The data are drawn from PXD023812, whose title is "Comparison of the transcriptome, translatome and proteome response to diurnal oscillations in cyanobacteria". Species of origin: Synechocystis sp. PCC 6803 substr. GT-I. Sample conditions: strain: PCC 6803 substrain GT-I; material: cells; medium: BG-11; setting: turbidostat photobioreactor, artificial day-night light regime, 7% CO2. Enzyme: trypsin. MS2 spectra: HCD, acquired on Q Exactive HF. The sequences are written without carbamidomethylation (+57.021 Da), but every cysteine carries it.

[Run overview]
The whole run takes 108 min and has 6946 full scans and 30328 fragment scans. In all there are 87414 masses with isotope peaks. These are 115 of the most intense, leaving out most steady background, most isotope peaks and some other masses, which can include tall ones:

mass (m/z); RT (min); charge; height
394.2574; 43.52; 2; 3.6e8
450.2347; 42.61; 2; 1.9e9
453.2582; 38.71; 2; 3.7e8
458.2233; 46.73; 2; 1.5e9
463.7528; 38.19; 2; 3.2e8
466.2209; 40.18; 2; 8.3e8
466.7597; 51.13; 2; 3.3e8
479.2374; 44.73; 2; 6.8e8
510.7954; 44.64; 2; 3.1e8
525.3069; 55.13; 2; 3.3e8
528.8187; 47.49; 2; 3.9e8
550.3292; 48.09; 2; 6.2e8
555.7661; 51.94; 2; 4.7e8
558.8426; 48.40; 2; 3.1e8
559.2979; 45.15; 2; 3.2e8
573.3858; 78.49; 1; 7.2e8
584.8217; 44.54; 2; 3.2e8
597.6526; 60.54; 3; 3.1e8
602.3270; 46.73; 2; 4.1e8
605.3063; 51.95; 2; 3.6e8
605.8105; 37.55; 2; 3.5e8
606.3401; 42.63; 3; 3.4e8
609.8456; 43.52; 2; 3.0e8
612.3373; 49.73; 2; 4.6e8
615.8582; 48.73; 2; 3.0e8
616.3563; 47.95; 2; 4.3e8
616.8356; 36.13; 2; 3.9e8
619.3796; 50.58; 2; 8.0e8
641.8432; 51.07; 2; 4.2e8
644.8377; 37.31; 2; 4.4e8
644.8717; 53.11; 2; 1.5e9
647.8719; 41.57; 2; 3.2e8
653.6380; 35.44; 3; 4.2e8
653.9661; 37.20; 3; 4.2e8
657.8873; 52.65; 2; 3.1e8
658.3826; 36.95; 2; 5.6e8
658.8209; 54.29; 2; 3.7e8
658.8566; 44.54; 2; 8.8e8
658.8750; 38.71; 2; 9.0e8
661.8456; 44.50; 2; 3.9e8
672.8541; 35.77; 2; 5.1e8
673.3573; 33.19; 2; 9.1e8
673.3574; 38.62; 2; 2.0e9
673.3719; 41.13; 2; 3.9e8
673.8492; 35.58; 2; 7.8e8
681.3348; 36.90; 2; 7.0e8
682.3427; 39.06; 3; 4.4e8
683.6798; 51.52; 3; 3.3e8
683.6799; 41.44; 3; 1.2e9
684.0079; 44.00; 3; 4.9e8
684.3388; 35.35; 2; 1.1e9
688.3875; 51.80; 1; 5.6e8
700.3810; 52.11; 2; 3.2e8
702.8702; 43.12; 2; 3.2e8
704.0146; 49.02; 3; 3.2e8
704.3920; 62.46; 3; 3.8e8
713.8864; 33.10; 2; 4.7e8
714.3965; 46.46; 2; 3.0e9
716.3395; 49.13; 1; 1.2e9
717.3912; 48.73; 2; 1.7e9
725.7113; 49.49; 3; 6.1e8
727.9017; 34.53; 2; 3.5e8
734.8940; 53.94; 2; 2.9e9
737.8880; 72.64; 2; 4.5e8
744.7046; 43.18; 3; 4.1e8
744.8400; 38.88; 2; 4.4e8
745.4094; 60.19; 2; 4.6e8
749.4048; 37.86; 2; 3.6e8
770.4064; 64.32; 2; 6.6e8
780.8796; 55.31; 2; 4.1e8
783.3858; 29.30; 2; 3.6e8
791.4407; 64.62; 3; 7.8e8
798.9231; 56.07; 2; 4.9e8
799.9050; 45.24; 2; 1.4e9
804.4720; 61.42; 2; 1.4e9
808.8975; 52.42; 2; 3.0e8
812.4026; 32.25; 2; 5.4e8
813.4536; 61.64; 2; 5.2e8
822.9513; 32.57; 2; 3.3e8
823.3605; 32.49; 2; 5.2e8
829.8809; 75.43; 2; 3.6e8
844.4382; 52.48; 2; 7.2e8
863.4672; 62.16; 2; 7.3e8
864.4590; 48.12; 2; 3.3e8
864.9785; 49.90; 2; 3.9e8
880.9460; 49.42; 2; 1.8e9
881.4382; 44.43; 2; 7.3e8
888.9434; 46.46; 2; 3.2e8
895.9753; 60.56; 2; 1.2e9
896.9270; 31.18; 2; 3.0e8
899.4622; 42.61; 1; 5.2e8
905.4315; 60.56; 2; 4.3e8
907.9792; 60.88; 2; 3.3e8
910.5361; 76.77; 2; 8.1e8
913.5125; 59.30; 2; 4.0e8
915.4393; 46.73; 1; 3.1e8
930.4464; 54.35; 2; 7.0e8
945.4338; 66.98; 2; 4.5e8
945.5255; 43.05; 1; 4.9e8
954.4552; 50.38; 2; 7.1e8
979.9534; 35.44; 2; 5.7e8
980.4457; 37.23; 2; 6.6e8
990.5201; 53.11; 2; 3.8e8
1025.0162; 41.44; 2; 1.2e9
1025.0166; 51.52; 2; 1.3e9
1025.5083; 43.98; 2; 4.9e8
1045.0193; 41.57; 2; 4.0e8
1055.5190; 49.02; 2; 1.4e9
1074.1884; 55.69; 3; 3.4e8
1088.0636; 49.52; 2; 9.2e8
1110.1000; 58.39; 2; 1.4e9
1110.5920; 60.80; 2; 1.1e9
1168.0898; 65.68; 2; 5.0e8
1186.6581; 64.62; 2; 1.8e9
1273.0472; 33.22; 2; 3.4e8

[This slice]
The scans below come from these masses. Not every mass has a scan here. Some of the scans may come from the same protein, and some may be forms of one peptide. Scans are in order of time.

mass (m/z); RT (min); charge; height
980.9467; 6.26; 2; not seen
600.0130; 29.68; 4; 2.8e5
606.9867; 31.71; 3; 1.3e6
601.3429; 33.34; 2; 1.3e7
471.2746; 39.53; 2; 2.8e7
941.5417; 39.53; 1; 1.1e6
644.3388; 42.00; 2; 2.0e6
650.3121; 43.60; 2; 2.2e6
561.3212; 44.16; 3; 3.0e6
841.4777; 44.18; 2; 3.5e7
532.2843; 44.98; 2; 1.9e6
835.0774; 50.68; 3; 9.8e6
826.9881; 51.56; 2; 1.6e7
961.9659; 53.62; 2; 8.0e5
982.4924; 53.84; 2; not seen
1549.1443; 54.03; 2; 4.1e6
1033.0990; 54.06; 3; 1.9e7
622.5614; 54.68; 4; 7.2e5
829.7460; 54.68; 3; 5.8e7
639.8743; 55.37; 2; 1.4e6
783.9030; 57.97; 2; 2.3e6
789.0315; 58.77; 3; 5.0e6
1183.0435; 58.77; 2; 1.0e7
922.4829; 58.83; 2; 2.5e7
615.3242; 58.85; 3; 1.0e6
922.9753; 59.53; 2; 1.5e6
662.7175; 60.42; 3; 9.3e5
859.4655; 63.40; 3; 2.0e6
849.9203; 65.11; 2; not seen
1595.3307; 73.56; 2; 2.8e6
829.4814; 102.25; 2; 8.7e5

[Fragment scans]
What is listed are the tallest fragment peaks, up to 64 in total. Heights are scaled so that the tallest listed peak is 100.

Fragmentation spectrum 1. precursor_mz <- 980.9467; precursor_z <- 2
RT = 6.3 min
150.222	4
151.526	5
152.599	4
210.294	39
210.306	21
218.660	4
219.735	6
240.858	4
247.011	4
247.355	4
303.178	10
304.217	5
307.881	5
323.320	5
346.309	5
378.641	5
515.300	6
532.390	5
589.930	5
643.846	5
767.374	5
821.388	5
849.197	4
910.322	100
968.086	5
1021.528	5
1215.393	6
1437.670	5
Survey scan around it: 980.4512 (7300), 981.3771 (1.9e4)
Plausible peptides: none found

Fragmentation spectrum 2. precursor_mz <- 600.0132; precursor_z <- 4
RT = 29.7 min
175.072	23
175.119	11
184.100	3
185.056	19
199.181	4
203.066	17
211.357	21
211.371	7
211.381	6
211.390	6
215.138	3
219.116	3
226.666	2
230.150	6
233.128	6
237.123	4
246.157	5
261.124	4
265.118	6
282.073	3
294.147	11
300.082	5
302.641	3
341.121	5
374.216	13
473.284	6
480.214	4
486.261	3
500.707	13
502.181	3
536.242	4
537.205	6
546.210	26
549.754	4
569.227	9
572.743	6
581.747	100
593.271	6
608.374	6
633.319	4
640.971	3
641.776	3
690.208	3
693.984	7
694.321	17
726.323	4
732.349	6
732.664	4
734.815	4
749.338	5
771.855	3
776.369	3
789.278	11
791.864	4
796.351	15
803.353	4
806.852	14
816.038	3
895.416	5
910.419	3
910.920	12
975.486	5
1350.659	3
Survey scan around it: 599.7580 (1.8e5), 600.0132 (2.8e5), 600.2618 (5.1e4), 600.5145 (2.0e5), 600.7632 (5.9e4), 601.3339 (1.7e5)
Plausible peptides:
- DSDPYTLHYADHSVGGTTGEM(ox)K 90%
Protein: Geranylgeranyl diphosphate reductase (chlP, Q55087)
Assigned peaks:
y2 +M(ox)K 294.147
y4 +GE 480.214
y8 796.351
y9 +V 895.416
y14++ 734.815
y15++ +H 803.353
y17++ +TL 910.419
y19+++ +PY 693.984
b2 +DS 203.066
y2-CH4SO 230.150
y8-CH4SO 732.349
b2-H2O 185.056
b3-H2O 300.082
a2 175.072

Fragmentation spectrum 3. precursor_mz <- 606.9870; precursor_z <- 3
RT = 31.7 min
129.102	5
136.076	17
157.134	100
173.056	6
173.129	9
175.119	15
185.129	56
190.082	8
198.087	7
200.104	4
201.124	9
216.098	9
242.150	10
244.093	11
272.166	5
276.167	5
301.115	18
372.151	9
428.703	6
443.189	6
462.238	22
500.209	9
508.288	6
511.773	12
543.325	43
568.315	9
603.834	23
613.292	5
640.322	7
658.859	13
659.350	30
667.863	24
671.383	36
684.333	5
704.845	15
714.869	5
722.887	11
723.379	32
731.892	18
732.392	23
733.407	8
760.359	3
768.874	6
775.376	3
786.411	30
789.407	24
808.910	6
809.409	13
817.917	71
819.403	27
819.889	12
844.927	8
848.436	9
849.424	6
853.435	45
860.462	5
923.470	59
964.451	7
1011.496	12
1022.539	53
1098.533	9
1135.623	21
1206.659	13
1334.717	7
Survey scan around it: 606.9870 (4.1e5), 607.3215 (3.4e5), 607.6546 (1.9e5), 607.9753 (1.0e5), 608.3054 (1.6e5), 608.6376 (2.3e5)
Plausible peptides:
- LAGN(deam)QQAIVHDQPGITR 95%
Protein: GTPase Der (der, P74120)
Assigned peaks:
y1 +R 175.119
y2 +T 276.167
y5 +PGI 543.325
y5++ 272.166
y6 +Q 671.383
y7 +D 786.411
y8 +H 923.470
y8++ 462.238
y9 +V 1022.539
y9++ 511.773
y10 +I 1135.623
y10++ 568.315
y11 +A 1206.659
y11++ 603.834
y12 +Q 1334.717
y12++ 667.863
y13++ +Q 731.892
y14++ +N(deam) 789.407
y15++ +G 817.917
y16++ +A 853.435
b2 +LA 185.129
b3 +G 242.150
b6 +N(deam)QQ 613.292
b7 +A 684.333
y12-H2O++ 658.859
y12-NH3++ 659.350
y13-H2O++ 722.887
y13-NH3++ 723.379
y15-H2O++ 808.910
y15-NH3++ 809.409
y16-NH3++ 844.927
a2 157.134
internal GN(deam) 173.056
internal QA 200.104
internal N(deam)Q-CO 216.098
internal N(deam)Q 244.093
internal GN(deam)Q 301.115
internal N(deam)QQ 372.151
internal N(deam)QQA 443.189
y13++ 13C 732.392

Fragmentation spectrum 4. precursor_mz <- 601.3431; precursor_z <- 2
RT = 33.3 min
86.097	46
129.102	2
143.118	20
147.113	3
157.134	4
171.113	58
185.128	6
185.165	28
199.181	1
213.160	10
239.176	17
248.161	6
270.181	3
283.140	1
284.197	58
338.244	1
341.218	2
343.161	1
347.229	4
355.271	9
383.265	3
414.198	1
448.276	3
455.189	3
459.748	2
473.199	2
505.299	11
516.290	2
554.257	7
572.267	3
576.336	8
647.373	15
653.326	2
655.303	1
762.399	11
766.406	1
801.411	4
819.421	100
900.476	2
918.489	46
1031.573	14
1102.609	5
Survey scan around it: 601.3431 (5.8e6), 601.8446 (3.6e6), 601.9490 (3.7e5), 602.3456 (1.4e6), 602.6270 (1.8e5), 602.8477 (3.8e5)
Plausible peptides:
- VALVGDAAGTVTK 99%
Protein: Geranylgeranyl diphosphate reductase (chlP, Q55087)
Assigned peaks:
y1 +K 147.113
y2 +T 248.161
y3 +V 347.229
y4 +T 448.276
y5 +G 505.299
y6 +A 576.336
y7 +A 647.373
y8 +D 762.399
y9 +G 819.421
y10 +V 918.489
y10++ 459.748
y11 +L 1031.573
y11++ 516.290
y12 +A 1102.609
b2 +VA 171.113
b3 +L 284.197
b4 +V 383.265
y1-H2O 129.102
y9-H2O 801.411
y10-H2O 900.476
a2 143.118
a4 355.271
internal AL-CO 157.134
internal AL 185.128
internal LV-CO 185.165
internal LV 213.160
internal LVG 270.181
internal ALVG 341.218
internal VGDA 343.161
immonium L/I 86.097

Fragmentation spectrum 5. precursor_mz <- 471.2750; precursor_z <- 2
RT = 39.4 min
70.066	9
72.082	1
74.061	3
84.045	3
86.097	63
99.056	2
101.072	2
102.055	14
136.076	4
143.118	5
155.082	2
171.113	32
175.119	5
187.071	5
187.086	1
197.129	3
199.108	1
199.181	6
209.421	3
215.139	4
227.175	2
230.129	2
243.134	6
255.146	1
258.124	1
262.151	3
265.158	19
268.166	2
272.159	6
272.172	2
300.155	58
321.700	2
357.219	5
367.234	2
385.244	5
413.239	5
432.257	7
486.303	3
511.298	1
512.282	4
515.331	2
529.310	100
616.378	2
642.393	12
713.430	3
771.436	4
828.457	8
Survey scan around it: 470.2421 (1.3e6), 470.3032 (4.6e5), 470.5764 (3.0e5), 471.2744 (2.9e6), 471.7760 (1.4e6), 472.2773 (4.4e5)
Plausible peptides:
- LGELPGLSR 99%
Protein: Small ribosomal subunit protein uS4 (rpsD, P48939)
Assigned peaks:
y1 +R 175.119
y2 +S 262.151
y4 +GL 432.257
y5 +P 529.310
y5++ 265.158
y6 +L 642.393
y6++ 321.700
y7 +E 771.436
y8 +G 828.457
b2 +LG 171.113
b3 +E 300.155
b4 +L 413.239
y5-H2O 511.298
y5-NH3 512.282
a2 143.118
a3 272.159
a4 385.244
internal PG 155.082
internal GE 187.071
internal EL-CO 215.139
internal EL 243.134
internal LPG 268.166
immonium P 70.066
immonium E-H2O 84.045
immonium L/I 86.097
immonium E 102.055

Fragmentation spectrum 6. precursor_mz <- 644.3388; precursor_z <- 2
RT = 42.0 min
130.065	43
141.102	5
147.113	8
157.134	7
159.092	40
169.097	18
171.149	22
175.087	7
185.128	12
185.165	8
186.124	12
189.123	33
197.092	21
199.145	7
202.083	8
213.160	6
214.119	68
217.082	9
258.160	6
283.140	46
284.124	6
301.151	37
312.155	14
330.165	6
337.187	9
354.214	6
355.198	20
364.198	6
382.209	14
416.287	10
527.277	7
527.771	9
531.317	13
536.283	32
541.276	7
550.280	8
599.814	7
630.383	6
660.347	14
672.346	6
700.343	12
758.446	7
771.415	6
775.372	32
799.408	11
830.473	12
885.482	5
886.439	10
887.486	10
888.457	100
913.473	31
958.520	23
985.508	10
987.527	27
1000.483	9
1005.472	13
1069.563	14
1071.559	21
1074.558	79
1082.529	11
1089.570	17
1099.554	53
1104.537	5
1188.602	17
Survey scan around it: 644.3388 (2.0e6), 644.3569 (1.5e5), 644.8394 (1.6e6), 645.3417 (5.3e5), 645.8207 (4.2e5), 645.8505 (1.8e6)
Plausible peptides:
- VNSVIDREWVA 99%
Protein: Small ribosomal subunit protein uS4 (rpsD, P48939)
Assigned peaks:
y2 +VA 189.123
y5 +REW 660.347
y6 +D 775.372
y7 +I 888.457
y8 +V 987.527
y9 +S 1074.558
y10 +N 1188.602
b2 +VN 214.119
b3 +S 301.151
b8 913.473
b9 +W 1099.554
b9++ 550.280
b10++ +V 599.814
b2-NH3 197.092
b3-H2O 283.140
b3-NH3 284.124
b4-H2O 382.209
b9-NH3 1082.529
b9-H2O++ 541.276
a2 186.124
a8 885.482
a9 1071.559
internal VI-CO 185.165
internal NS 202.083
internal VI 213.160
immonium W 159.092

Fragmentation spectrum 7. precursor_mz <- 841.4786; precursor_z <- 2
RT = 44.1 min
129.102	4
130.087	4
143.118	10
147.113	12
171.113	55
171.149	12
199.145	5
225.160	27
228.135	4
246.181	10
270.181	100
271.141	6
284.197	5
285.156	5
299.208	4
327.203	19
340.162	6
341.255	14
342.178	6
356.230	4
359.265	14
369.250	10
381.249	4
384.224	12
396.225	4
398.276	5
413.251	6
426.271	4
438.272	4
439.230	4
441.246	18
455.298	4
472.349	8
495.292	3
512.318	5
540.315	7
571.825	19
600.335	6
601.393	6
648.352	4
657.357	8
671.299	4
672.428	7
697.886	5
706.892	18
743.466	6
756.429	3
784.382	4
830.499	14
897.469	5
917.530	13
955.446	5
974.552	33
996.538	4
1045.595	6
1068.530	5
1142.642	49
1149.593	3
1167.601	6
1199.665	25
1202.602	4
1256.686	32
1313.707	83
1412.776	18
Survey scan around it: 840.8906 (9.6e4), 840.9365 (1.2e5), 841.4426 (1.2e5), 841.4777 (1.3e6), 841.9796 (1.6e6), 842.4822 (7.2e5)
Plausible peptides:
- VAVVGGGPAGSSAAEILVK 99%
Protein: Geranylgeranyl diphosphate reductase (chlP, Q55087)
Assigned peaks:
y1 +K 147.113
y2 +V 246.181
y3 +L 359.265
y4 +I 472.349
y5 +E 601.393
y6 +A 672.428
y7 +A 743.466
y8 +S 830.499
y9 +S 917.530
y10 +G 974.552
y11 +A 1045.595
y12 +P 1142.642
y12++ 571.825
y13 +G 1199.665
y13++ 600.335
y14 +G 1256.686
y15 +G 1313.707
y15++ 657.357
y16 +V 1412.776
y16++ 706.892
y17++ +V 756.429
b2 +VA 171.113
b3 +V 270.181
b4 +V 369.250
b5 +G 426.271
b7 +GG 540.315
y1-H2O 129.102
y1-NH3 130.087
y3-H2O 341.255
y15-H2O++ 648.352
y16-H2O++ 697.886
a2 143.118
a5 398.276
a7 512.318
internal VV-CO 171.149
internal VV 199.145
internal VGGG 271.141
internal AVVG 327.203

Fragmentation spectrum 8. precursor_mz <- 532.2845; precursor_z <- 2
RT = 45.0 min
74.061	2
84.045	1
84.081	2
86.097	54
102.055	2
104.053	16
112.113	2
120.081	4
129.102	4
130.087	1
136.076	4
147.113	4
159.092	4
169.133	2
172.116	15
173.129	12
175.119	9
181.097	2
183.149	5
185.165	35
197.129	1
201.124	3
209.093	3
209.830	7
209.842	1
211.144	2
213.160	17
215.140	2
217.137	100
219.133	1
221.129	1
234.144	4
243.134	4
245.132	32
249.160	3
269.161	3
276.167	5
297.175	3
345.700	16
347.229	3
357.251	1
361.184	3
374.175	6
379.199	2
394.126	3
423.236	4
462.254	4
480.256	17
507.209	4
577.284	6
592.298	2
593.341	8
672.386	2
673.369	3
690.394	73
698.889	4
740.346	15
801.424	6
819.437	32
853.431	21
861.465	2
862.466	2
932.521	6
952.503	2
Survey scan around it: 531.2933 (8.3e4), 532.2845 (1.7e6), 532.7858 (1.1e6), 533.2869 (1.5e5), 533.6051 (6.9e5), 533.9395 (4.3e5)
Plausible peptides:
- MIEPLGFTR 99%
Protein: Sll0553 protein (sll0553, Q55390)
Assigned peaks:
y1 +R 175.119
y2 +T 276.167
y3 +F 423.236
y4 +G 480.256
y5 +L 593.341
y5++ 297.175
y6 +P 690.394
y6++ 345.700
y7 +E 819.437
y8 +I 932.521
b2 +MI 245.132
b3 +E 374.175
y6-H2O 672.386
y6-NH3 673.369
y7-H2O 801.424
a2 217.137
internal PL-CO 183.149
internal PL 211.144
internal IE-CO 215.140
internal IE 243.134
immonium T 74.061
immonium E-H2O 84.045
immonium L/I 86.097
immonium E 102.055
immonium M 104.053
immonium F 120.081

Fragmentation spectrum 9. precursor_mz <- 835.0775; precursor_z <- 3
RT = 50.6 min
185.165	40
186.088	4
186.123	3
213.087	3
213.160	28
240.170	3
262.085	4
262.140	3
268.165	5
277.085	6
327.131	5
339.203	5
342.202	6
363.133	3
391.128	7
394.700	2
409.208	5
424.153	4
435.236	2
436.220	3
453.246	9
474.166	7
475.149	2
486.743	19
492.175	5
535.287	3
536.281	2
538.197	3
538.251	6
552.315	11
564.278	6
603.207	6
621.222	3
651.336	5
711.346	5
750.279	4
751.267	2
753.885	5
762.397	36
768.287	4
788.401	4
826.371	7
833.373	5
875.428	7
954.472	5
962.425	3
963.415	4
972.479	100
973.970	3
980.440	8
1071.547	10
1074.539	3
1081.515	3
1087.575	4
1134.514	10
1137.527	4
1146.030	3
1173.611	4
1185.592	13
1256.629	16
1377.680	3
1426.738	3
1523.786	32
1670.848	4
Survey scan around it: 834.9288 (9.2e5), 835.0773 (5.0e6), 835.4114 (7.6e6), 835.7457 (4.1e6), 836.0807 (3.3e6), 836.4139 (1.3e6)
Plausible peptides:
- LVETNM(ox)EFPGLANVPSHLEFDK 99%
Protein: Small ribosomal subunit protein uS4 (rpsD, P48939)
Assigned peaks:
y2 +DK 262.140
y3 +F 409.208
y4 +E 538.251
y5 +L 651.336
y6 +H 788.401
y6++ 394.700
y7 +S 875.428
y8 +P 972.479
y8++ 486.743
y9 +V 1071.547
y9++ 536.281
y10 +N 1185.592
y11 +A 1256.629
y13 +GL 1426.738
y14 +P 1523.786
y14++ 762.397
y15 +F 1670.848
y17++ +M(ox)E 973.970
y19++ +TN 1081.515
y20++ +E 1146.030
b2 +LV 213.160
b3 +E 342.202
b7 833.373
b8 +F 980.440
b10 +PG 1134.514
y8-H2O 954.472
y14-NH3++ 753.885
y20-NH3++ 1137.527
b8-H2O 962.425
b8-NH3 963.415
a2 185.165
internal AN 186.088
internal NM(ox) 262.085
internal PGL 268.165
internal M(ox)E 277.085
internal PGLA 339.203
internal TNM(ox) 363.133
internal NM(ox)E 391.128
internal M(ox)EF 424.153
internal PSHL 435.236
internal PGLAN 453.246
internal ETNM(ox) 492.175
internal NM(ox)EF 538.197
internal PGLANV 552.315
internal PSHLE 564.278
internal PSHLEF 711.346

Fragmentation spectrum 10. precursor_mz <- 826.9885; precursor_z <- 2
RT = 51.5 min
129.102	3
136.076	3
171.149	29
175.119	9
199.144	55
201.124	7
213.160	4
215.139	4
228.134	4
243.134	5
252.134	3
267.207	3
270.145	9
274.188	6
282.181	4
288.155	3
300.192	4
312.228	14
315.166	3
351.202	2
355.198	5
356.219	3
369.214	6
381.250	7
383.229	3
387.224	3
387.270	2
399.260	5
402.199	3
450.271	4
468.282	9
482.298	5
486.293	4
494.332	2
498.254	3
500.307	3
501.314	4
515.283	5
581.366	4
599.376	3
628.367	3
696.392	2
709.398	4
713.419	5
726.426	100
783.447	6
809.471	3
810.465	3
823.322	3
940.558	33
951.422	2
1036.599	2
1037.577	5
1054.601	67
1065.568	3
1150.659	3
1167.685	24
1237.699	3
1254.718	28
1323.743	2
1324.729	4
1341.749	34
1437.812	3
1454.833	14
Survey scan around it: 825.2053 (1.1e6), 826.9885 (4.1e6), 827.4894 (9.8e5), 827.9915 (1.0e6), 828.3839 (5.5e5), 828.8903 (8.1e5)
Plausible peptides:
- VVLSSLNLTPQNIVR 99%
Protein: Slr0431 protein (slr0431, Q55113)
Assigned peaks:
y1 +R 175.119
y2 +V 274.188
y3 +I 387.270
y4 +N 501.314
y6 +PQ 726.426
y8 +LT 940.558
y9 +N 1054.601
y10 +L 1167.685
y11 +S 1254.718
y12 +S 1341.749
y13 +L 1454.833
b2 +VV 199.144
b3 +L 312.228
b4 +S 399.260
b5 +S 486.293
b6 +L 599.376
b7 +N 713.419
y6-NH3 709.398
y9-H2O 1036.599
y9-NH3 1037.577
y10-NH3 1150.659
y11-NH3 1237.699
y12-H2O 1323.743
y12-NH3 1324.729
y13-NH3 1437.812
b4-H2O 381.250
b5-H2O 468.282
b6-H2O 581.366
b7-NH3 696.392
b8-NH3 809.471
a2 171.149
internal LS 201.124
internal VL 213.160
internal LT 215.139
internal LN 228.134
internal LSS-H2O 270.145
internal VLS-H2O 282.181
internal LSS 288.155
internal VLS 300.192
internal SLN 315.166
internal VLSS 387.224
internal SSLN 402.199

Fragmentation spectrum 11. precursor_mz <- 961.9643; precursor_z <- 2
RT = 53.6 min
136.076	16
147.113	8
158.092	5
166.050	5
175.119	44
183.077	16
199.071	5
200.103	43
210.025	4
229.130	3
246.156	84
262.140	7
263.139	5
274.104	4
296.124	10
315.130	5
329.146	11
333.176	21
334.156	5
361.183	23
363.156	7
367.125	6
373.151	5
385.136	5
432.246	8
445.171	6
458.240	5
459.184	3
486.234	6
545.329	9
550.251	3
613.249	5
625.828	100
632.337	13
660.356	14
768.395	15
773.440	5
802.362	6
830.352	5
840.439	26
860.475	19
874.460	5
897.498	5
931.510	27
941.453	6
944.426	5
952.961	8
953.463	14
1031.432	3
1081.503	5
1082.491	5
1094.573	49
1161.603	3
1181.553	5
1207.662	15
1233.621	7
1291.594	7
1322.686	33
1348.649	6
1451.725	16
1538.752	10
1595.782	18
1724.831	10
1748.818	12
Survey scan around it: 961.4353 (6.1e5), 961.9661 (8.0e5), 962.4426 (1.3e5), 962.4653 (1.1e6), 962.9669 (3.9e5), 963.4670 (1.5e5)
Plausible peptides:
- AQEGSENLYASIDLVADK 90%
Protein: Ribosome hibernation promotion factor (hpf, P74518)
Assigned peaks:
y1 +K 147.113
y2 +D 262.140
y3 +A 333.176
y4 +V 432.246
y5 +L 545.329
y6 +D 660.356
y7 +I 773.440
y8 +S 860.475
y9 +A 931.510
y10 +Y 1094.573
y11 +L 1207.662
b2 +AQ 200.103
b3 +E 329.146
b2-NH3 183.077
p-H2O++ 952.961
p-NH3++ 953.463
internal EGS 274.104
internal QEG 315.130
immonium Y 136.076

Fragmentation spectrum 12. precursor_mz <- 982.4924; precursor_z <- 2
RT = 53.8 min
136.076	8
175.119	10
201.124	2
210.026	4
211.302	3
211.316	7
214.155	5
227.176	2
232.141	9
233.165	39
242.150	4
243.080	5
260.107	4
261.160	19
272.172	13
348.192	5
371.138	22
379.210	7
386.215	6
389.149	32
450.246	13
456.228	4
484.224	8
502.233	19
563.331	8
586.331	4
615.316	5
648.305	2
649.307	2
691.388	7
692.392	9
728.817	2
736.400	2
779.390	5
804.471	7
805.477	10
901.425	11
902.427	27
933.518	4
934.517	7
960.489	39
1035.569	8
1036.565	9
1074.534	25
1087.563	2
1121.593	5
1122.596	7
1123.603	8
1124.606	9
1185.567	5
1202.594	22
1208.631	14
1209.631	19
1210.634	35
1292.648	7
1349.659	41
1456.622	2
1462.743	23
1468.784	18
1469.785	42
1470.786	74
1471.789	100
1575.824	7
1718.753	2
Plausible peptides:
- EMQIIFQNPYNSLNPR 99%
Protein: ABC transporter (sll1927, P73220)
Assigned peaks:
y1 +R 175.119
y2 +P 272.172
y3 +N 386.215
y5 +SL 586.331
y8 +PYN 960.489
y9 +N 1074.534
y10 +Q 1202.594
y11 +F 1349.659
y12 +I 1462.743
y13 +I 1575.824
b3 +EMQ 389.149
b4 +I 502.233
b5 +I 615.316
y10-NH3 1185.567
b2-H2O 243.080
b3-H2O 371.138
b4-H2O 484.224
immonium Y 136.076

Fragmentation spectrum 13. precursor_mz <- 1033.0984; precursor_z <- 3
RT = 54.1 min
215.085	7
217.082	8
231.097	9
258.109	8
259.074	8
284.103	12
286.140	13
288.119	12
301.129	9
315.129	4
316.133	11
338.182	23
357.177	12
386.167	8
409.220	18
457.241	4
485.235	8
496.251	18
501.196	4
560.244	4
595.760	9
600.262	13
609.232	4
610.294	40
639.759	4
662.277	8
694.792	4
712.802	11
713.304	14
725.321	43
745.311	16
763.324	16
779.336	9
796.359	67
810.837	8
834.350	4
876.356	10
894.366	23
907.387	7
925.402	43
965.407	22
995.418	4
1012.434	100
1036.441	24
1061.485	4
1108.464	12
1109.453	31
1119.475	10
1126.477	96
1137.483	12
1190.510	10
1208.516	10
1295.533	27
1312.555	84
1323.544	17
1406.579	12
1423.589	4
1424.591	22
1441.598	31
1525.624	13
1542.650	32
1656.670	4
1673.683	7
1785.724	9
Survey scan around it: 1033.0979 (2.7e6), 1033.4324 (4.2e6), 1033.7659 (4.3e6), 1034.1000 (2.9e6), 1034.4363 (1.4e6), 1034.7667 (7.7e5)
Plausible peptides:
- VGEAGADYMAATADTMTEWNSEADNSAYR 99%
Protein: Ssl2245 protein (ssl2245, P73489)
Assigned peaks:
y2 +YR 338.182
y3 +A 409.220
y4 +S 496.251
y5 +N 610.294
y6 +D 725.321
y7 +A 796.359
y8 +E 925.402
y9 +S 1012.434
y10 +N 1126.477
y11 +W 1312.555
y12 +E 1441.598
y13 +T 1542.650
y14 +M 1673.683
y26++ 1406.579
b3 +VGE 286.140
b4 +A 357.177
b6 +GA 485.235
b7 +D 600.262
b8 +Y 763.324
b9 +M 894.366
b10 +A 965.407
b11 +A 1036.441
b12 +T 1137.483
b13 +A 1208.516
b14 +D 1323.544
b15 +T 1424.591
b18 +MTE 1785.724
y7-NH3 779.336
y8-H2O 907.387
y10-H2O 1108.464
y10-NH3 1109.453
y11-NH3 1295.533
y12-H2O 1423.589
y13-NH3 1525.624
b8-H2O 745.311
b9-H2O 876.356
b12-H2O 1119.475
b13-H2O 1190.510
a6 457.241
internal DT 217.082
internal TE 231.097
internal GEA 258.109
internal TAD 288.119
internal WN 301.129
internal GEAG 315.129

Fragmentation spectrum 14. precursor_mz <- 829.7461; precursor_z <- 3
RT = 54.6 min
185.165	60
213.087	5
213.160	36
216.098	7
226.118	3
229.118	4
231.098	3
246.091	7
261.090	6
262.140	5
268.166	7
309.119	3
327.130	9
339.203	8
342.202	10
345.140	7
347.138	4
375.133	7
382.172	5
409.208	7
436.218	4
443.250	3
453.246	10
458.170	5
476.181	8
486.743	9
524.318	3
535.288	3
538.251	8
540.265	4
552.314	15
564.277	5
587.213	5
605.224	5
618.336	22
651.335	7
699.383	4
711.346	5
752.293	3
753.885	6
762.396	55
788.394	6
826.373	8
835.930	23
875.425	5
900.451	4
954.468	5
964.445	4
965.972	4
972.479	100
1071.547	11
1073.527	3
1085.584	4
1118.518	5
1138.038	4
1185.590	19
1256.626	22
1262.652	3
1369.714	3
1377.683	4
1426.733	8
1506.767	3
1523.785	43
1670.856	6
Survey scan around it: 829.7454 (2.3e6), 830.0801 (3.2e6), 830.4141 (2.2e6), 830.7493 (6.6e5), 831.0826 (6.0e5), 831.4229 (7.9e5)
Compared with scan 9, this peptide measures about 15.99 Da lighter. Recurring here: scan 9's y8++, y9, y10, y11, y13, y14, y14++ and y15. Shifted by that mass, divided by the ion's charge: that scan's b8 to 964.445, b10 to 1118.518, y17++ to 965.972, y19++ to 1073.527, y20++ to 1138.038.
Plausible peptides:
- LVETNMEFPGLANVPSHLEFDK 99%
Protein: Small ribosomal subunit protein uS4 (rpsD, P48939)
Assigned peaks:
y2 +DK 262.140
y3 +F 409.208
y4 +E 538.251
y5 +L 651.335
y6 +H 788.394
y7 +S 875.425
y8 +P 972.479
y8++ 486.743
y9 +V 1071.547
y10 +N 1185.590
y11 +A 1256.626
y12 +L 1369.714
y13 +G 1426.733
y14 +P 1523.785
y14++ 762.396
y15 +F 1670.856
y15++ 835.930
y16++ +E 900.451
y17++ +M 965.972
y19++ +TN 1073.527
y20++ +E 1138.038
b2 +LV 213.160
b3 +E 342.202
b4 +T 443.250
b8 964.445
b10 +PG 1118.518
y8-H2O 954.468
y14-NH3 1506.767
y14-NH3++ 753.885
b5-NH3 540.265
a2 185.165
internal ET-H2O 213.087
internal TN 216.098
internal VE 229.118
internal ET 231.098
internal NM 246.091
internal ME 261.090
internal PGL 268.166
internal ETN-H2O 327.130
internal PGLA 339.203
internal ETN 345.140
internal TNM 347.138
internal NME 375.133
internal PGLAN 453.246
internal ETNM 476.181
internal PGLANV 552.314
internal PSHLE 564.277
internal PSHLEF 711.346

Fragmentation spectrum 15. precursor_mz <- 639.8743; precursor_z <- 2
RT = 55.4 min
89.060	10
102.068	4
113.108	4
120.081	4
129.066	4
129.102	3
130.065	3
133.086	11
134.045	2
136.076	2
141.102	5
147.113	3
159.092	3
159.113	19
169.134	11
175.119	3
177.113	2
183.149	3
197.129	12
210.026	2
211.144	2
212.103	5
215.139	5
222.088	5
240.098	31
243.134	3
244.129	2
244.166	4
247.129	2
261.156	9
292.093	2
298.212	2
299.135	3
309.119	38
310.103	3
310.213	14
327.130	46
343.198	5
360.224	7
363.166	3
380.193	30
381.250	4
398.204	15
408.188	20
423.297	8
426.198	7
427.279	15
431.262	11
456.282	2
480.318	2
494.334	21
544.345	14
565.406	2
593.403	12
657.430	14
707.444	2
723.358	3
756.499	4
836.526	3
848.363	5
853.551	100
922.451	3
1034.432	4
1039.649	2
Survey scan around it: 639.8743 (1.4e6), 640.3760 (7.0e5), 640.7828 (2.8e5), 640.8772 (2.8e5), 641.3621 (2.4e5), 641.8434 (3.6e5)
Plausible peptides:
- (pyro)-QQSVPVILAVNK 99%
Protein: GTPase Der (der, P74120)
Assigned peaks:
y1 +K 147.113
y2 +N 261.156
y3 +V 360.224
y4 +A 431.262
y5 +L 544.345
y6 +I 657.430
y7 +V 756.499
y8 +P 853.551
y8++ 427.279
y10 +SV 1039.649
b2 +(pyro)-QQ 240.098
b3 +S 327.130
b4 +V 426.198
y1-H2O 129.102
y2-NH3 244.129
y3-NH3 343.198
y8-NH3 836.526
b2-H2O 222.088
b3-H2O 309.119
b3-NH3 310.103
b4-H2O 408.188
a2 212.103
a3 299.135
a4 398.204
internal VP-CO 169.134
internal VP 197.129
internal ILA 298.212
internal PVI 310.213
internal PVIL 423.297
internal PVILA 494.334
internal PVILAV 593.403

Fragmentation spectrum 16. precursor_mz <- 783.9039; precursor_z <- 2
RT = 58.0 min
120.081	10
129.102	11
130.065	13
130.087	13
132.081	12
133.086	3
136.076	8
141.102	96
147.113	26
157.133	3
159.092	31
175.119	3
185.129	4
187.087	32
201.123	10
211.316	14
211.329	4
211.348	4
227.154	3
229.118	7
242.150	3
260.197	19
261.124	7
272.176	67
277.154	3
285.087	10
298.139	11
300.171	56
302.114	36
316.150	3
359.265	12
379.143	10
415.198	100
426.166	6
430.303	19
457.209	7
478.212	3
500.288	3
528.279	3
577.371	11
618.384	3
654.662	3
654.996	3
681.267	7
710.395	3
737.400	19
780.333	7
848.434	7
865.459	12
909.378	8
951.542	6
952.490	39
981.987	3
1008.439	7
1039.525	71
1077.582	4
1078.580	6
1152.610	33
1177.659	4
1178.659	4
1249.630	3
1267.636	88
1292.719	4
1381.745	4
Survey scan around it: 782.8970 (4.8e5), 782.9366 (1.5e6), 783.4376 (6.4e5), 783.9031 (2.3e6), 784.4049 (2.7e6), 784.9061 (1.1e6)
Plausible peptides:
- LWDLSSQCFAVLK 99%
Protein: Uncharacterized WD repeat-containing protein sll0163 (sll0163, Q55563)
Assigned peaks:
y1 +K 147.113
y2 +L 260.197
y3 +V 359.265
y4 +A 430.303
y5 +F 577.371
y6 +C 737.400
y7 +Q 865.459
y8 +S 952.490
y9 +S 1039.525
y10 +L 1152.610
y11 +D 1267.636
b2 +LW 300.171
b3 +D 415.198
b4 +L 528.279
y1-H2O 129.102
y1-NH3 130.087
y7-NH3 848.434
y11-H2O 1249.630
a2 272.176
a4 500.288
internal LS 201.123
internal DL 229.118
internal DLS-H2O 298.139
internal WD 302.114
internal DLS 316.150
internal CFA 379.143
internal CFAV 478.212
immonium F 120.081
immonium W 159.092

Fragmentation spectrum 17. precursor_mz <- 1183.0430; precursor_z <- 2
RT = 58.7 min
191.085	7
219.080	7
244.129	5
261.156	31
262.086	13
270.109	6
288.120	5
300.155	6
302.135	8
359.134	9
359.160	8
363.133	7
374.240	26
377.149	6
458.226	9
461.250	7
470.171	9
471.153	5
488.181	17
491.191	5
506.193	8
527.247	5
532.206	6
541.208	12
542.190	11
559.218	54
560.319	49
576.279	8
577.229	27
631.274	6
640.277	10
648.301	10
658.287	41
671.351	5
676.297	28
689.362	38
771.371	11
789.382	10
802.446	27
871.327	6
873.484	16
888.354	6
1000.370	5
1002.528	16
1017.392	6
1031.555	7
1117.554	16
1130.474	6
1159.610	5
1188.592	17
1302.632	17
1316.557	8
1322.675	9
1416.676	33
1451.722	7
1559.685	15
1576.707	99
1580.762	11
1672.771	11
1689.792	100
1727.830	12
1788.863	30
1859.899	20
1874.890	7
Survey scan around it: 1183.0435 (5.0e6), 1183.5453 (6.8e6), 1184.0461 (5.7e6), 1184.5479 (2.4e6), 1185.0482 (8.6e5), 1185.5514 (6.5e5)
Plausible peptides:
- SMGTEAVICNNADEALEWLNK 99%
Protein: CheY subfamily (sll1292, P73175)
Assigned peaks:
y2 +NK 261.156
y3 +L 374.240
y4 +W 560.319
y5 +E 689.362
y6 +L 802.446
y7 +A 873.484
y8 +E 1002.528
y9 +D 1117.554
y10 +A 1188.592
y11 +N 1302.632
y12 +N 1416.676
y13 +C 1576.707
y14 +I 1689.792
y15 +V 1788.863
y16 +A 1859.899
b2 +SM 219.080
b4 +GT 377.149
b5 +E 506.193
b6 +A 577.229
b7 +V 676.297
b8 +I 789.382
y2-NH3 244.129
y5-H2O 671.351
y13-NH3 1559.685
y14-NH3 1672.771
b5-H2O 488.181
b6-H2O 559.218
b7-H2O 658.287
b8-H2O 771.371
a2 191.085
a7 648.301
internal GTE-H2O 270.109
internal GTE 288.120
internal EAV 300.155
internal TEA 302.135

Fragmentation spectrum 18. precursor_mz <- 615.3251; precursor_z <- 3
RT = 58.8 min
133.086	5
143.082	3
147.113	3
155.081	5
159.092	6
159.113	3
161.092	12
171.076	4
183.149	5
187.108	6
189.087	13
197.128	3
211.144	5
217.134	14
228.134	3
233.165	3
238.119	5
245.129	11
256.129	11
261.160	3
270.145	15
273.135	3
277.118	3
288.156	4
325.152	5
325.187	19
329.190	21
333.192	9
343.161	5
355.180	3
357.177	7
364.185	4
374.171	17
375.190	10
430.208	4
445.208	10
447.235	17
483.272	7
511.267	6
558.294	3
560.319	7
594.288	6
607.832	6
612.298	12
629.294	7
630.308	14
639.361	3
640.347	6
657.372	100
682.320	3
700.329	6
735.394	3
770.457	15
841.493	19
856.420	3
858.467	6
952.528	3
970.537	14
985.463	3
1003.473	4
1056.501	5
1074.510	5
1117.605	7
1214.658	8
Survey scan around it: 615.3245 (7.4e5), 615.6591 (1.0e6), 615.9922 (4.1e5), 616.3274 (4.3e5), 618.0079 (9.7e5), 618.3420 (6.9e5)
Plausible peptides:
- TSVSPGTPFEALPLNWK 99%
Protein: Rubredoxin (rub, P73068)
Assigned peaks:
y1 +K 147.113
y2 +W 333.192
y3 +N 447.235
y4 +L 560.319
y5 +P 657.372
y5++ 329.190
y6 +L 770.457
y7 +A 841.493
y8 +E 970.537
y9 +F 1117.605
y10 +P 1214.658
y10++ 607.832
y13++ +PGT 735.394
b2 +TS 189.087
b3 +V 288.156
b4 +S 375.190
b7 +PGT 630.308
b10 +PFE 1003.473
b11 +A 1074.510
y3-NH3 430.208
y5-NH3 640.347
y8-H2O 952.528
b2-H2O 171.076
b3-H2O 270.145
b4-H2O 357.177
b7-H2O 612.298
b9-H2O 856.420
b10-H2O 985.463
b11-H2O 1056.501
a2 161.092
internal PG 155.081
internal SV-CO 159.113
internal LP-CO 183.149
internal SV 187.108
internal LP 211.144
internal PF-CO 217.134
internal LN 228.134
internal PGT-H2O 238.119
internal PF 245.129
internal PGT 256.129
internal FE 277.118
internal PLN 325.187
internal SPGT 343.161
internal PFE 374.171
internal PFEA 445.208
internal PLNW 511.267
internal PFEAL 558.294
internal PGTPFE 629.294
immonium W 159.092

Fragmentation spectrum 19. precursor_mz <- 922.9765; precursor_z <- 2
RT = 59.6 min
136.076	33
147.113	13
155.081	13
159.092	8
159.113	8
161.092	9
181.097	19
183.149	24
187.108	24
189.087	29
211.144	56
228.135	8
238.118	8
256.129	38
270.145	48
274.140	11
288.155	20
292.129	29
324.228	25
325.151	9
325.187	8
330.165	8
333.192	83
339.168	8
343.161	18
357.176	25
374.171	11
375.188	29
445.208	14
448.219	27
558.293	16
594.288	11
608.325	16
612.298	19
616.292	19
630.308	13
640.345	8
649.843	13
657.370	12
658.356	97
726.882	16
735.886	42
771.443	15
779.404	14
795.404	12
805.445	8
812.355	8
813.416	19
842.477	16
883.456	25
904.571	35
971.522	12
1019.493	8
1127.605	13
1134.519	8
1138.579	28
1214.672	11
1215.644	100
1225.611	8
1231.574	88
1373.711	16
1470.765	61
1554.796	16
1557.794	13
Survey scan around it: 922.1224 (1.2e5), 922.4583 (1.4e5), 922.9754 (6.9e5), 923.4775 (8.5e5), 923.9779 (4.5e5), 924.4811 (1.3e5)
Relative to scan 18, the neutral mass is about 0.98 Da heavier. The peaks in common include scan 18's b2, b3, b4, b7, y1 and y2. Shifted by that mass: that scan's y3 to 448.219, y5 to 658.356, y6 to 771.443, y7 to 842.477, y8 to 971.522.
Plausible peptides:
- TSVSPGTPFEALPLN(deam)WK 99%
Protein: Rubredoxin (rub, P73068)
Assigned peaks:
y1 +K 147.113
y2 +W 333.192
y3 +N(deam) 448.219
y5 +PL 658.356
y6 +L 771.443
y7 +A 842.477
y8 +E 971.522
y10 +PF 1215.644
y10++ 608.325
y12 +GT 1373.711
y13 +P 1470.765
y13++ 735.886
y14 +S 1557.794
y14++ 779.404
b2 +TS 189.087
b3 +V 288.155
b4 +S 375.188
b7 +PGT 630.308
y11-H2O++ 649.843
y13-H2O++ 726.882
b3-H2O 270.145
b4-H2O 357.176
b7-H2O 612.298
a2 161.092
internal PG 155.081
internal SV-CO 159.113
internal LP-CO 183.149
internal SV 187.108
internal LP 211.144
internal PGT-H2O 238.118
internal PGT 256.129
internal SVS 274.140
internal LPL 324.228
internal SPGT 343.161
internal PFE 374.171
internal PFEA 445.208
internal PFEAL 558.293
immonium W 159.092

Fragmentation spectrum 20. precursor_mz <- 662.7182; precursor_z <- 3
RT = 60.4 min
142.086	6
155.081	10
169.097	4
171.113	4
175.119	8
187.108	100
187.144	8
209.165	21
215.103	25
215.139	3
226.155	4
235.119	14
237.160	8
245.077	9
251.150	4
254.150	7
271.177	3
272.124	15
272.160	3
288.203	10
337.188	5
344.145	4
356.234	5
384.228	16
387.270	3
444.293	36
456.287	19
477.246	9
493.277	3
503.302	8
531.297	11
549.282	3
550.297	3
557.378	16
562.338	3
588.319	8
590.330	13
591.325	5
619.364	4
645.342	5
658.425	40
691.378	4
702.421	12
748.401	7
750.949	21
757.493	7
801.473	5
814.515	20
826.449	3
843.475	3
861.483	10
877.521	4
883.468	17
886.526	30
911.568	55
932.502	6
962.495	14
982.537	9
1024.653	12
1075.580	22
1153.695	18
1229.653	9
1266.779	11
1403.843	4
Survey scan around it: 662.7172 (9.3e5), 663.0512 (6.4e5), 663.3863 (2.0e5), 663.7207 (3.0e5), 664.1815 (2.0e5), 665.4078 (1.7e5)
Plausible peptides:
- DVGLTPHLELPGVTIGVIR 99%
Protein: Sll0553 protein (sll0553, Q55390)
Assigned peaks:
y1 +R 175.119
y2 +I 288.203
y3 +V 387.270
y4 +G 444.293
y5 +I 557.378
y6 +T 658.425
y7 +V 757.493
y8 +G 814.515
y9 +P 911.568
y9++ 456.287
y10 +L 1024.653
y11 +E 1153.695
y12 +L 1266.779
y13 +H 1403.843
y13++ 702.421
y14++ +P 750.949
y15++ +T 801.473
y17++ +GL 886.526
b2 +DV 215.103
b3 +G 272.124
b9 962.495
b10 +L 1075.580
b12 +PG 1229.653
y2-NH3 271.177
y17-H2O++ 877.521
a2 187.108
internal PG 155.081
internal GL 171.113
internal LT-CO 187.144
internal LT 215.139
internal PH 235.119
internal HL 251.150
internal PGV 254.150
internal GLT 272.160
internal PHLE 477.246
internal HLEL 493.277
internal PHLEL 590.330
Probable second peptide in the scan: ENVVGYIFDLR (2+, m/z 662.85): y4 550.297, y6 826.449, y7 883.468, y8 982.537

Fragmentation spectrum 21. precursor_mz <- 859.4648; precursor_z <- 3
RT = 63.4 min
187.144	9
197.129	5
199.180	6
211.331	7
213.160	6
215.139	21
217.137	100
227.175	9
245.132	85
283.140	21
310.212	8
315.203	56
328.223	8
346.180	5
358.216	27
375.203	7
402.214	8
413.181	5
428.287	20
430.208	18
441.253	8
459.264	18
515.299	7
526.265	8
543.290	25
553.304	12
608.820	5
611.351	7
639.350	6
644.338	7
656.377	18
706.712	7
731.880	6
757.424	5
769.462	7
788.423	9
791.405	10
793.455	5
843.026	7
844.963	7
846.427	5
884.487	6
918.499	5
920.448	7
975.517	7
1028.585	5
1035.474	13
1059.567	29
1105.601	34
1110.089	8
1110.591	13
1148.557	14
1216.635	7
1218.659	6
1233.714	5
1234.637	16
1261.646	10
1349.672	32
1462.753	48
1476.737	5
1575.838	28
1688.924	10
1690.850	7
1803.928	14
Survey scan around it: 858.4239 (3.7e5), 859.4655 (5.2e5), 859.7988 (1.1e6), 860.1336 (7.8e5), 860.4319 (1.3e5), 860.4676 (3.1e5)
Plausible peptides:
- MLLTPANFLILDEPTNHLDIPAK 99%
Protein: ABC transporter (slr0864, P73758)
Assigned peaks:
y3 +PAK 315.203
y4 +I 428.287
y7 +HLD 793.455
y10 +PTN 1105.601
y10++ 553.304
y11 +E 1234.637
y12 +D 1349.672
y13 +L 1462.753
y13++ 731.880
y14 +I 1575.838
y14++ 788.423
y15 +L 1688.924
y15++ 844.963
y16++ +F 918.499
y17++ +N 975.517
y19++ +PA 1059.567
y20++ +T 1110.089
b2 +ML 245.132
b3 +L 358.216
b4 +T 459.264
y11-H2O 1216.635
y11-H2O++ 608.820
b4-H2O 441.253
a2 217.137
internal LT-CO 187.144
internal LT-H2O 197.129
internal LL-CO 199.180
internal LT 215.139
internal LL 227.175
internal PAN 283.140
internal LLT-H2O 310.212
internal LLT 328.223
internal NFL 375.203
internal PANF 430.208
internal PANFL 543.290
internal PANFLI 656.377
y20++ 13C 1110.591

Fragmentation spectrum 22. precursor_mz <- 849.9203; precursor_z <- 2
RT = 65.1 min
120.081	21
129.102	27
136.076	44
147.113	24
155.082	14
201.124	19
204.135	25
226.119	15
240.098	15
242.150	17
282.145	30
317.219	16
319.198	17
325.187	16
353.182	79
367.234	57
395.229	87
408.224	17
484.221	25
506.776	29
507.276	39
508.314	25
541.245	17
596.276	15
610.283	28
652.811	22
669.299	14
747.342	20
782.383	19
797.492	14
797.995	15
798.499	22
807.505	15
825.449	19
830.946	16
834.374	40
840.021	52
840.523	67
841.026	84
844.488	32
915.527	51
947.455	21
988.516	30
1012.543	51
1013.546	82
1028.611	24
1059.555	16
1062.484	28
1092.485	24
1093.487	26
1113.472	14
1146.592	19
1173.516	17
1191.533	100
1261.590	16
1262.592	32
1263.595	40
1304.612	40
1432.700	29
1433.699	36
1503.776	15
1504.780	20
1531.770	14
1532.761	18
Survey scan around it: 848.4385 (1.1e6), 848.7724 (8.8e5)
Plausible peptides:
- (pyro)-QVALIEDISHSFNDK 99%
Protein: ABC transporter (slr0864, P73758)
Assigned peaks:
y1 +K 147.113
y5 610.283
y6 +H 747.342
y7 +S 834.374
y8 +I 947.455
y9 +D 1062.484
y10 +E 1191.533
y11 +I 1304.612
y11++ 652.811
b3 +(pyro)-QVA 282.145
b4 +L 395.229
b5 +I 508.314
y1-H2O 129.102
y10-H2O 1173.516
a4 367.234
immonium F 120.081

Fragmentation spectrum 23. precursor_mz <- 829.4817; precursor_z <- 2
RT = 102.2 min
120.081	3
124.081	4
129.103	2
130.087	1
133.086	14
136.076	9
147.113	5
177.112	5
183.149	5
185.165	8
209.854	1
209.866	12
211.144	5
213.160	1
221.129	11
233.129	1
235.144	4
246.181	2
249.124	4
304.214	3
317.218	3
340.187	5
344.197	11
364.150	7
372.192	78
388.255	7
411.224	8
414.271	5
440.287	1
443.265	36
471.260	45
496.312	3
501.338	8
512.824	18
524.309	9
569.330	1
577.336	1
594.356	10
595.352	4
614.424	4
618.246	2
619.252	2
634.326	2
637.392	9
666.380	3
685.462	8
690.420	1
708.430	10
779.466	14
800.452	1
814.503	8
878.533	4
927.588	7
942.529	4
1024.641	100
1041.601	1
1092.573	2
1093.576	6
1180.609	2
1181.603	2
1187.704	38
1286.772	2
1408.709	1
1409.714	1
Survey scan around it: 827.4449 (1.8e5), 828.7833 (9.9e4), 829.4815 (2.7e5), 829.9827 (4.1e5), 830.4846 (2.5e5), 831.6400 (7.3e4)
Plausible peptides:
- (pyro)-QFLVYPLEALLAAVK 99%
Protein: Uncharacterized WD repeat-containing protein sll0163 (sll0163, Q55563)
Assigned peaks:
y1 +K 147.113
y2 +V 246.181
y3 +A 317.218
y4 +A 388.255
y5 +L 501.338
y6 +L 614.424
y7 +A 685.462
y8 +E 814.503
y9 +L 927.588
y10 +P 1024.641
y10++ 512.824
y11 +Y 1187.704
y11++ 594.356
y12 +V 1286.772
b3 +(pyro)-QFL 372.192
b4 +V 471.260
b5 +Y 634.326
y1-H2O 129.103
y1-NH3 130.087
a3 344.197
a4 443.265
internal PL-CO 183.149
internal LV-CO 185.165
internal PL 211.144
internal LV 213.160
internal PLE 340.187
internal PLEA 411.224
internal PLEAL 524.309
internal PLEALL 637.392
immonium F 120.081
immonium Y 136.076

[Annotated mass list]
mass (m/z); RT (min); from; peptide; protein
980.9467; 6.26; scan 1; not assigned; -
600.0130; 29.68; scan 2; DSDPYTLHYADHSVGGTTGEM(ox)K; chlP
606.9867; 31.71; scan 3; LAGN(deam)QQAIVHDQPGITR; der
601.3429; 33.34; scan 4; VALVGDAAGTVTK; chlP
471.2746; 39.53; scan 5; LGELPGLSR; rpsD
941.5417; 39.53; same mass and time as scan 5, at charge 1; LGELPGLSR; rpsD
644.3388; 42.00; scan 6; VNSVIDREWVA; rpsD
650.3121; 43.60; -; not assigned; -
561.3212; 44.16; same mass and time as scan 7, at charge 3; VAVVGGGPAGSSAAEILVK; chlP
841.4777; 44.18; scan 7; VAVVGGGPAGSSAAEILVK; chlP
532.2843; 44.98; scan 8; MIEPLGFTR; Sll0553 protein (Q55390)
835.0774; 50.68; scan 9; LVETNM(ox)EFPGLANVPSHLEFDK; rpsD
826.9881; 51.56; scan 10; VVLSSLNLTPQNIVR; Slr0431 protein (Q55113)
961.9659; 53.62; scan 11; AQEGSENLYASIDLVADK; hpf
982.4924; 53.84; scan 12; EMQIIFQNPYNSLNPR; ABC transporter (P73220)
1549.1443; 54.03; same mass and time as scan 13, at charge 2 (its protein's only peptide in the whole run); VGEAGADYMAATADTMTEWNSEADNSAYR; Ssl2245 protein (P73489) (rests on one peptide)
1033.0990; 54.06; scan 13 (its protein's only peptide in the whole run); VGEAGADYMAATADTMTEWNSEADNSAYR; Ssl2245 protein (P73489) (rests on one peptide)
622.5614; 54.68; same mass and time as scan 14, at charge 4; LVETNMEFPGLANVPSHLEFDK; rpsD
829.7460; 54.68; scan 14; LVETNMEFPGLANVPSHLEFDK; rpsD
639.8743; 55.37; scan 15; (pyro)-QQSVPVILAVNK; der
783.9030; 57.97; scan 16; LWDLSSQCFAVLK; sll0163
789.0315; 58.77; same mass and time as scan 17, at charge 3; SMGTEAVICNNADEALEWLNK; CheY subfamily (P73175)
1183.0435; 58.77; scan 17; SMGTEAVICNNADEALEWLNK; CheY subfamily (P73175)
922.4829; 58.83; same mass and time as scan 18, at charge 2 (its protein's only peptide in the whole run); TSVSPGTPFEALPLNWK; rub (rests on one peptide)
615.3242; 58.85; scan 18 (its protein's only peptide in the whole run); TSVSPGTPFEALPLNWK; rub (rests on one peptide)
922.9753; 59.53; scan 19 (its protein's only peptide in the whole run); TSVSPGTPFEALPLN(deam)WK; rub (rests on one peptide)
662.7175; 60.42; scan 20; DVGLTPHLELPGVTIGVIR; Sll0553 protein (Q55390)
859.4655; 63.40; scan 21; MLLTPANFLILDEPTNHLDIPAK; ABC transporter (P73758)
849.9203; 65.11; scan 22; (pyro)-QVALIEDISHSFNDK; ABC transporter (P73758)
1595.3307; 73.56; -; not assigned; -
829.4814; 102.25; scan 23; (pyro)-QFLVYPLEALLAAVK; sll0163

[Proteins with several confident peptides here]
- Scans 2, 4 and 7: 3 peptides of Geranylgeranyl diphosphate reductase (chlP, Q55087). These scans cover residues 5-23, 126-147 and 275-287 of its 407 residues.
- Scans 3 and 15: 2 peptides of GTPase Der (der, P74120). These scans cover residues 23-39 and 110-121 of its 452 residues.
- Scans 5, 6, 9 and 14: 3 peptides of Small ribosomal subunit protein uS4 (rpsD, P48939). These scans cover residues 15-23, 148-169 and 176-186 of its 202 residues.
- Scans 8 and 20: 2 peptides of Sll0553 protein (sll0553, Q55390). These scans cover residues 48-56 and 320-338 of its 345 residues.
- Scans 16 and 23: 2 peptides of Uncharacterized WD repeat-containing protein sll0163 (sll0163, Q55563). These scans cover residues 953-967 and 1204-1216 of its 1693 residues.
- Scans 21 and 22: 2 peptides of ABC transporter (slr0864, P73758). These scans cover residues 323-337 and 457-479 of its 574 residues.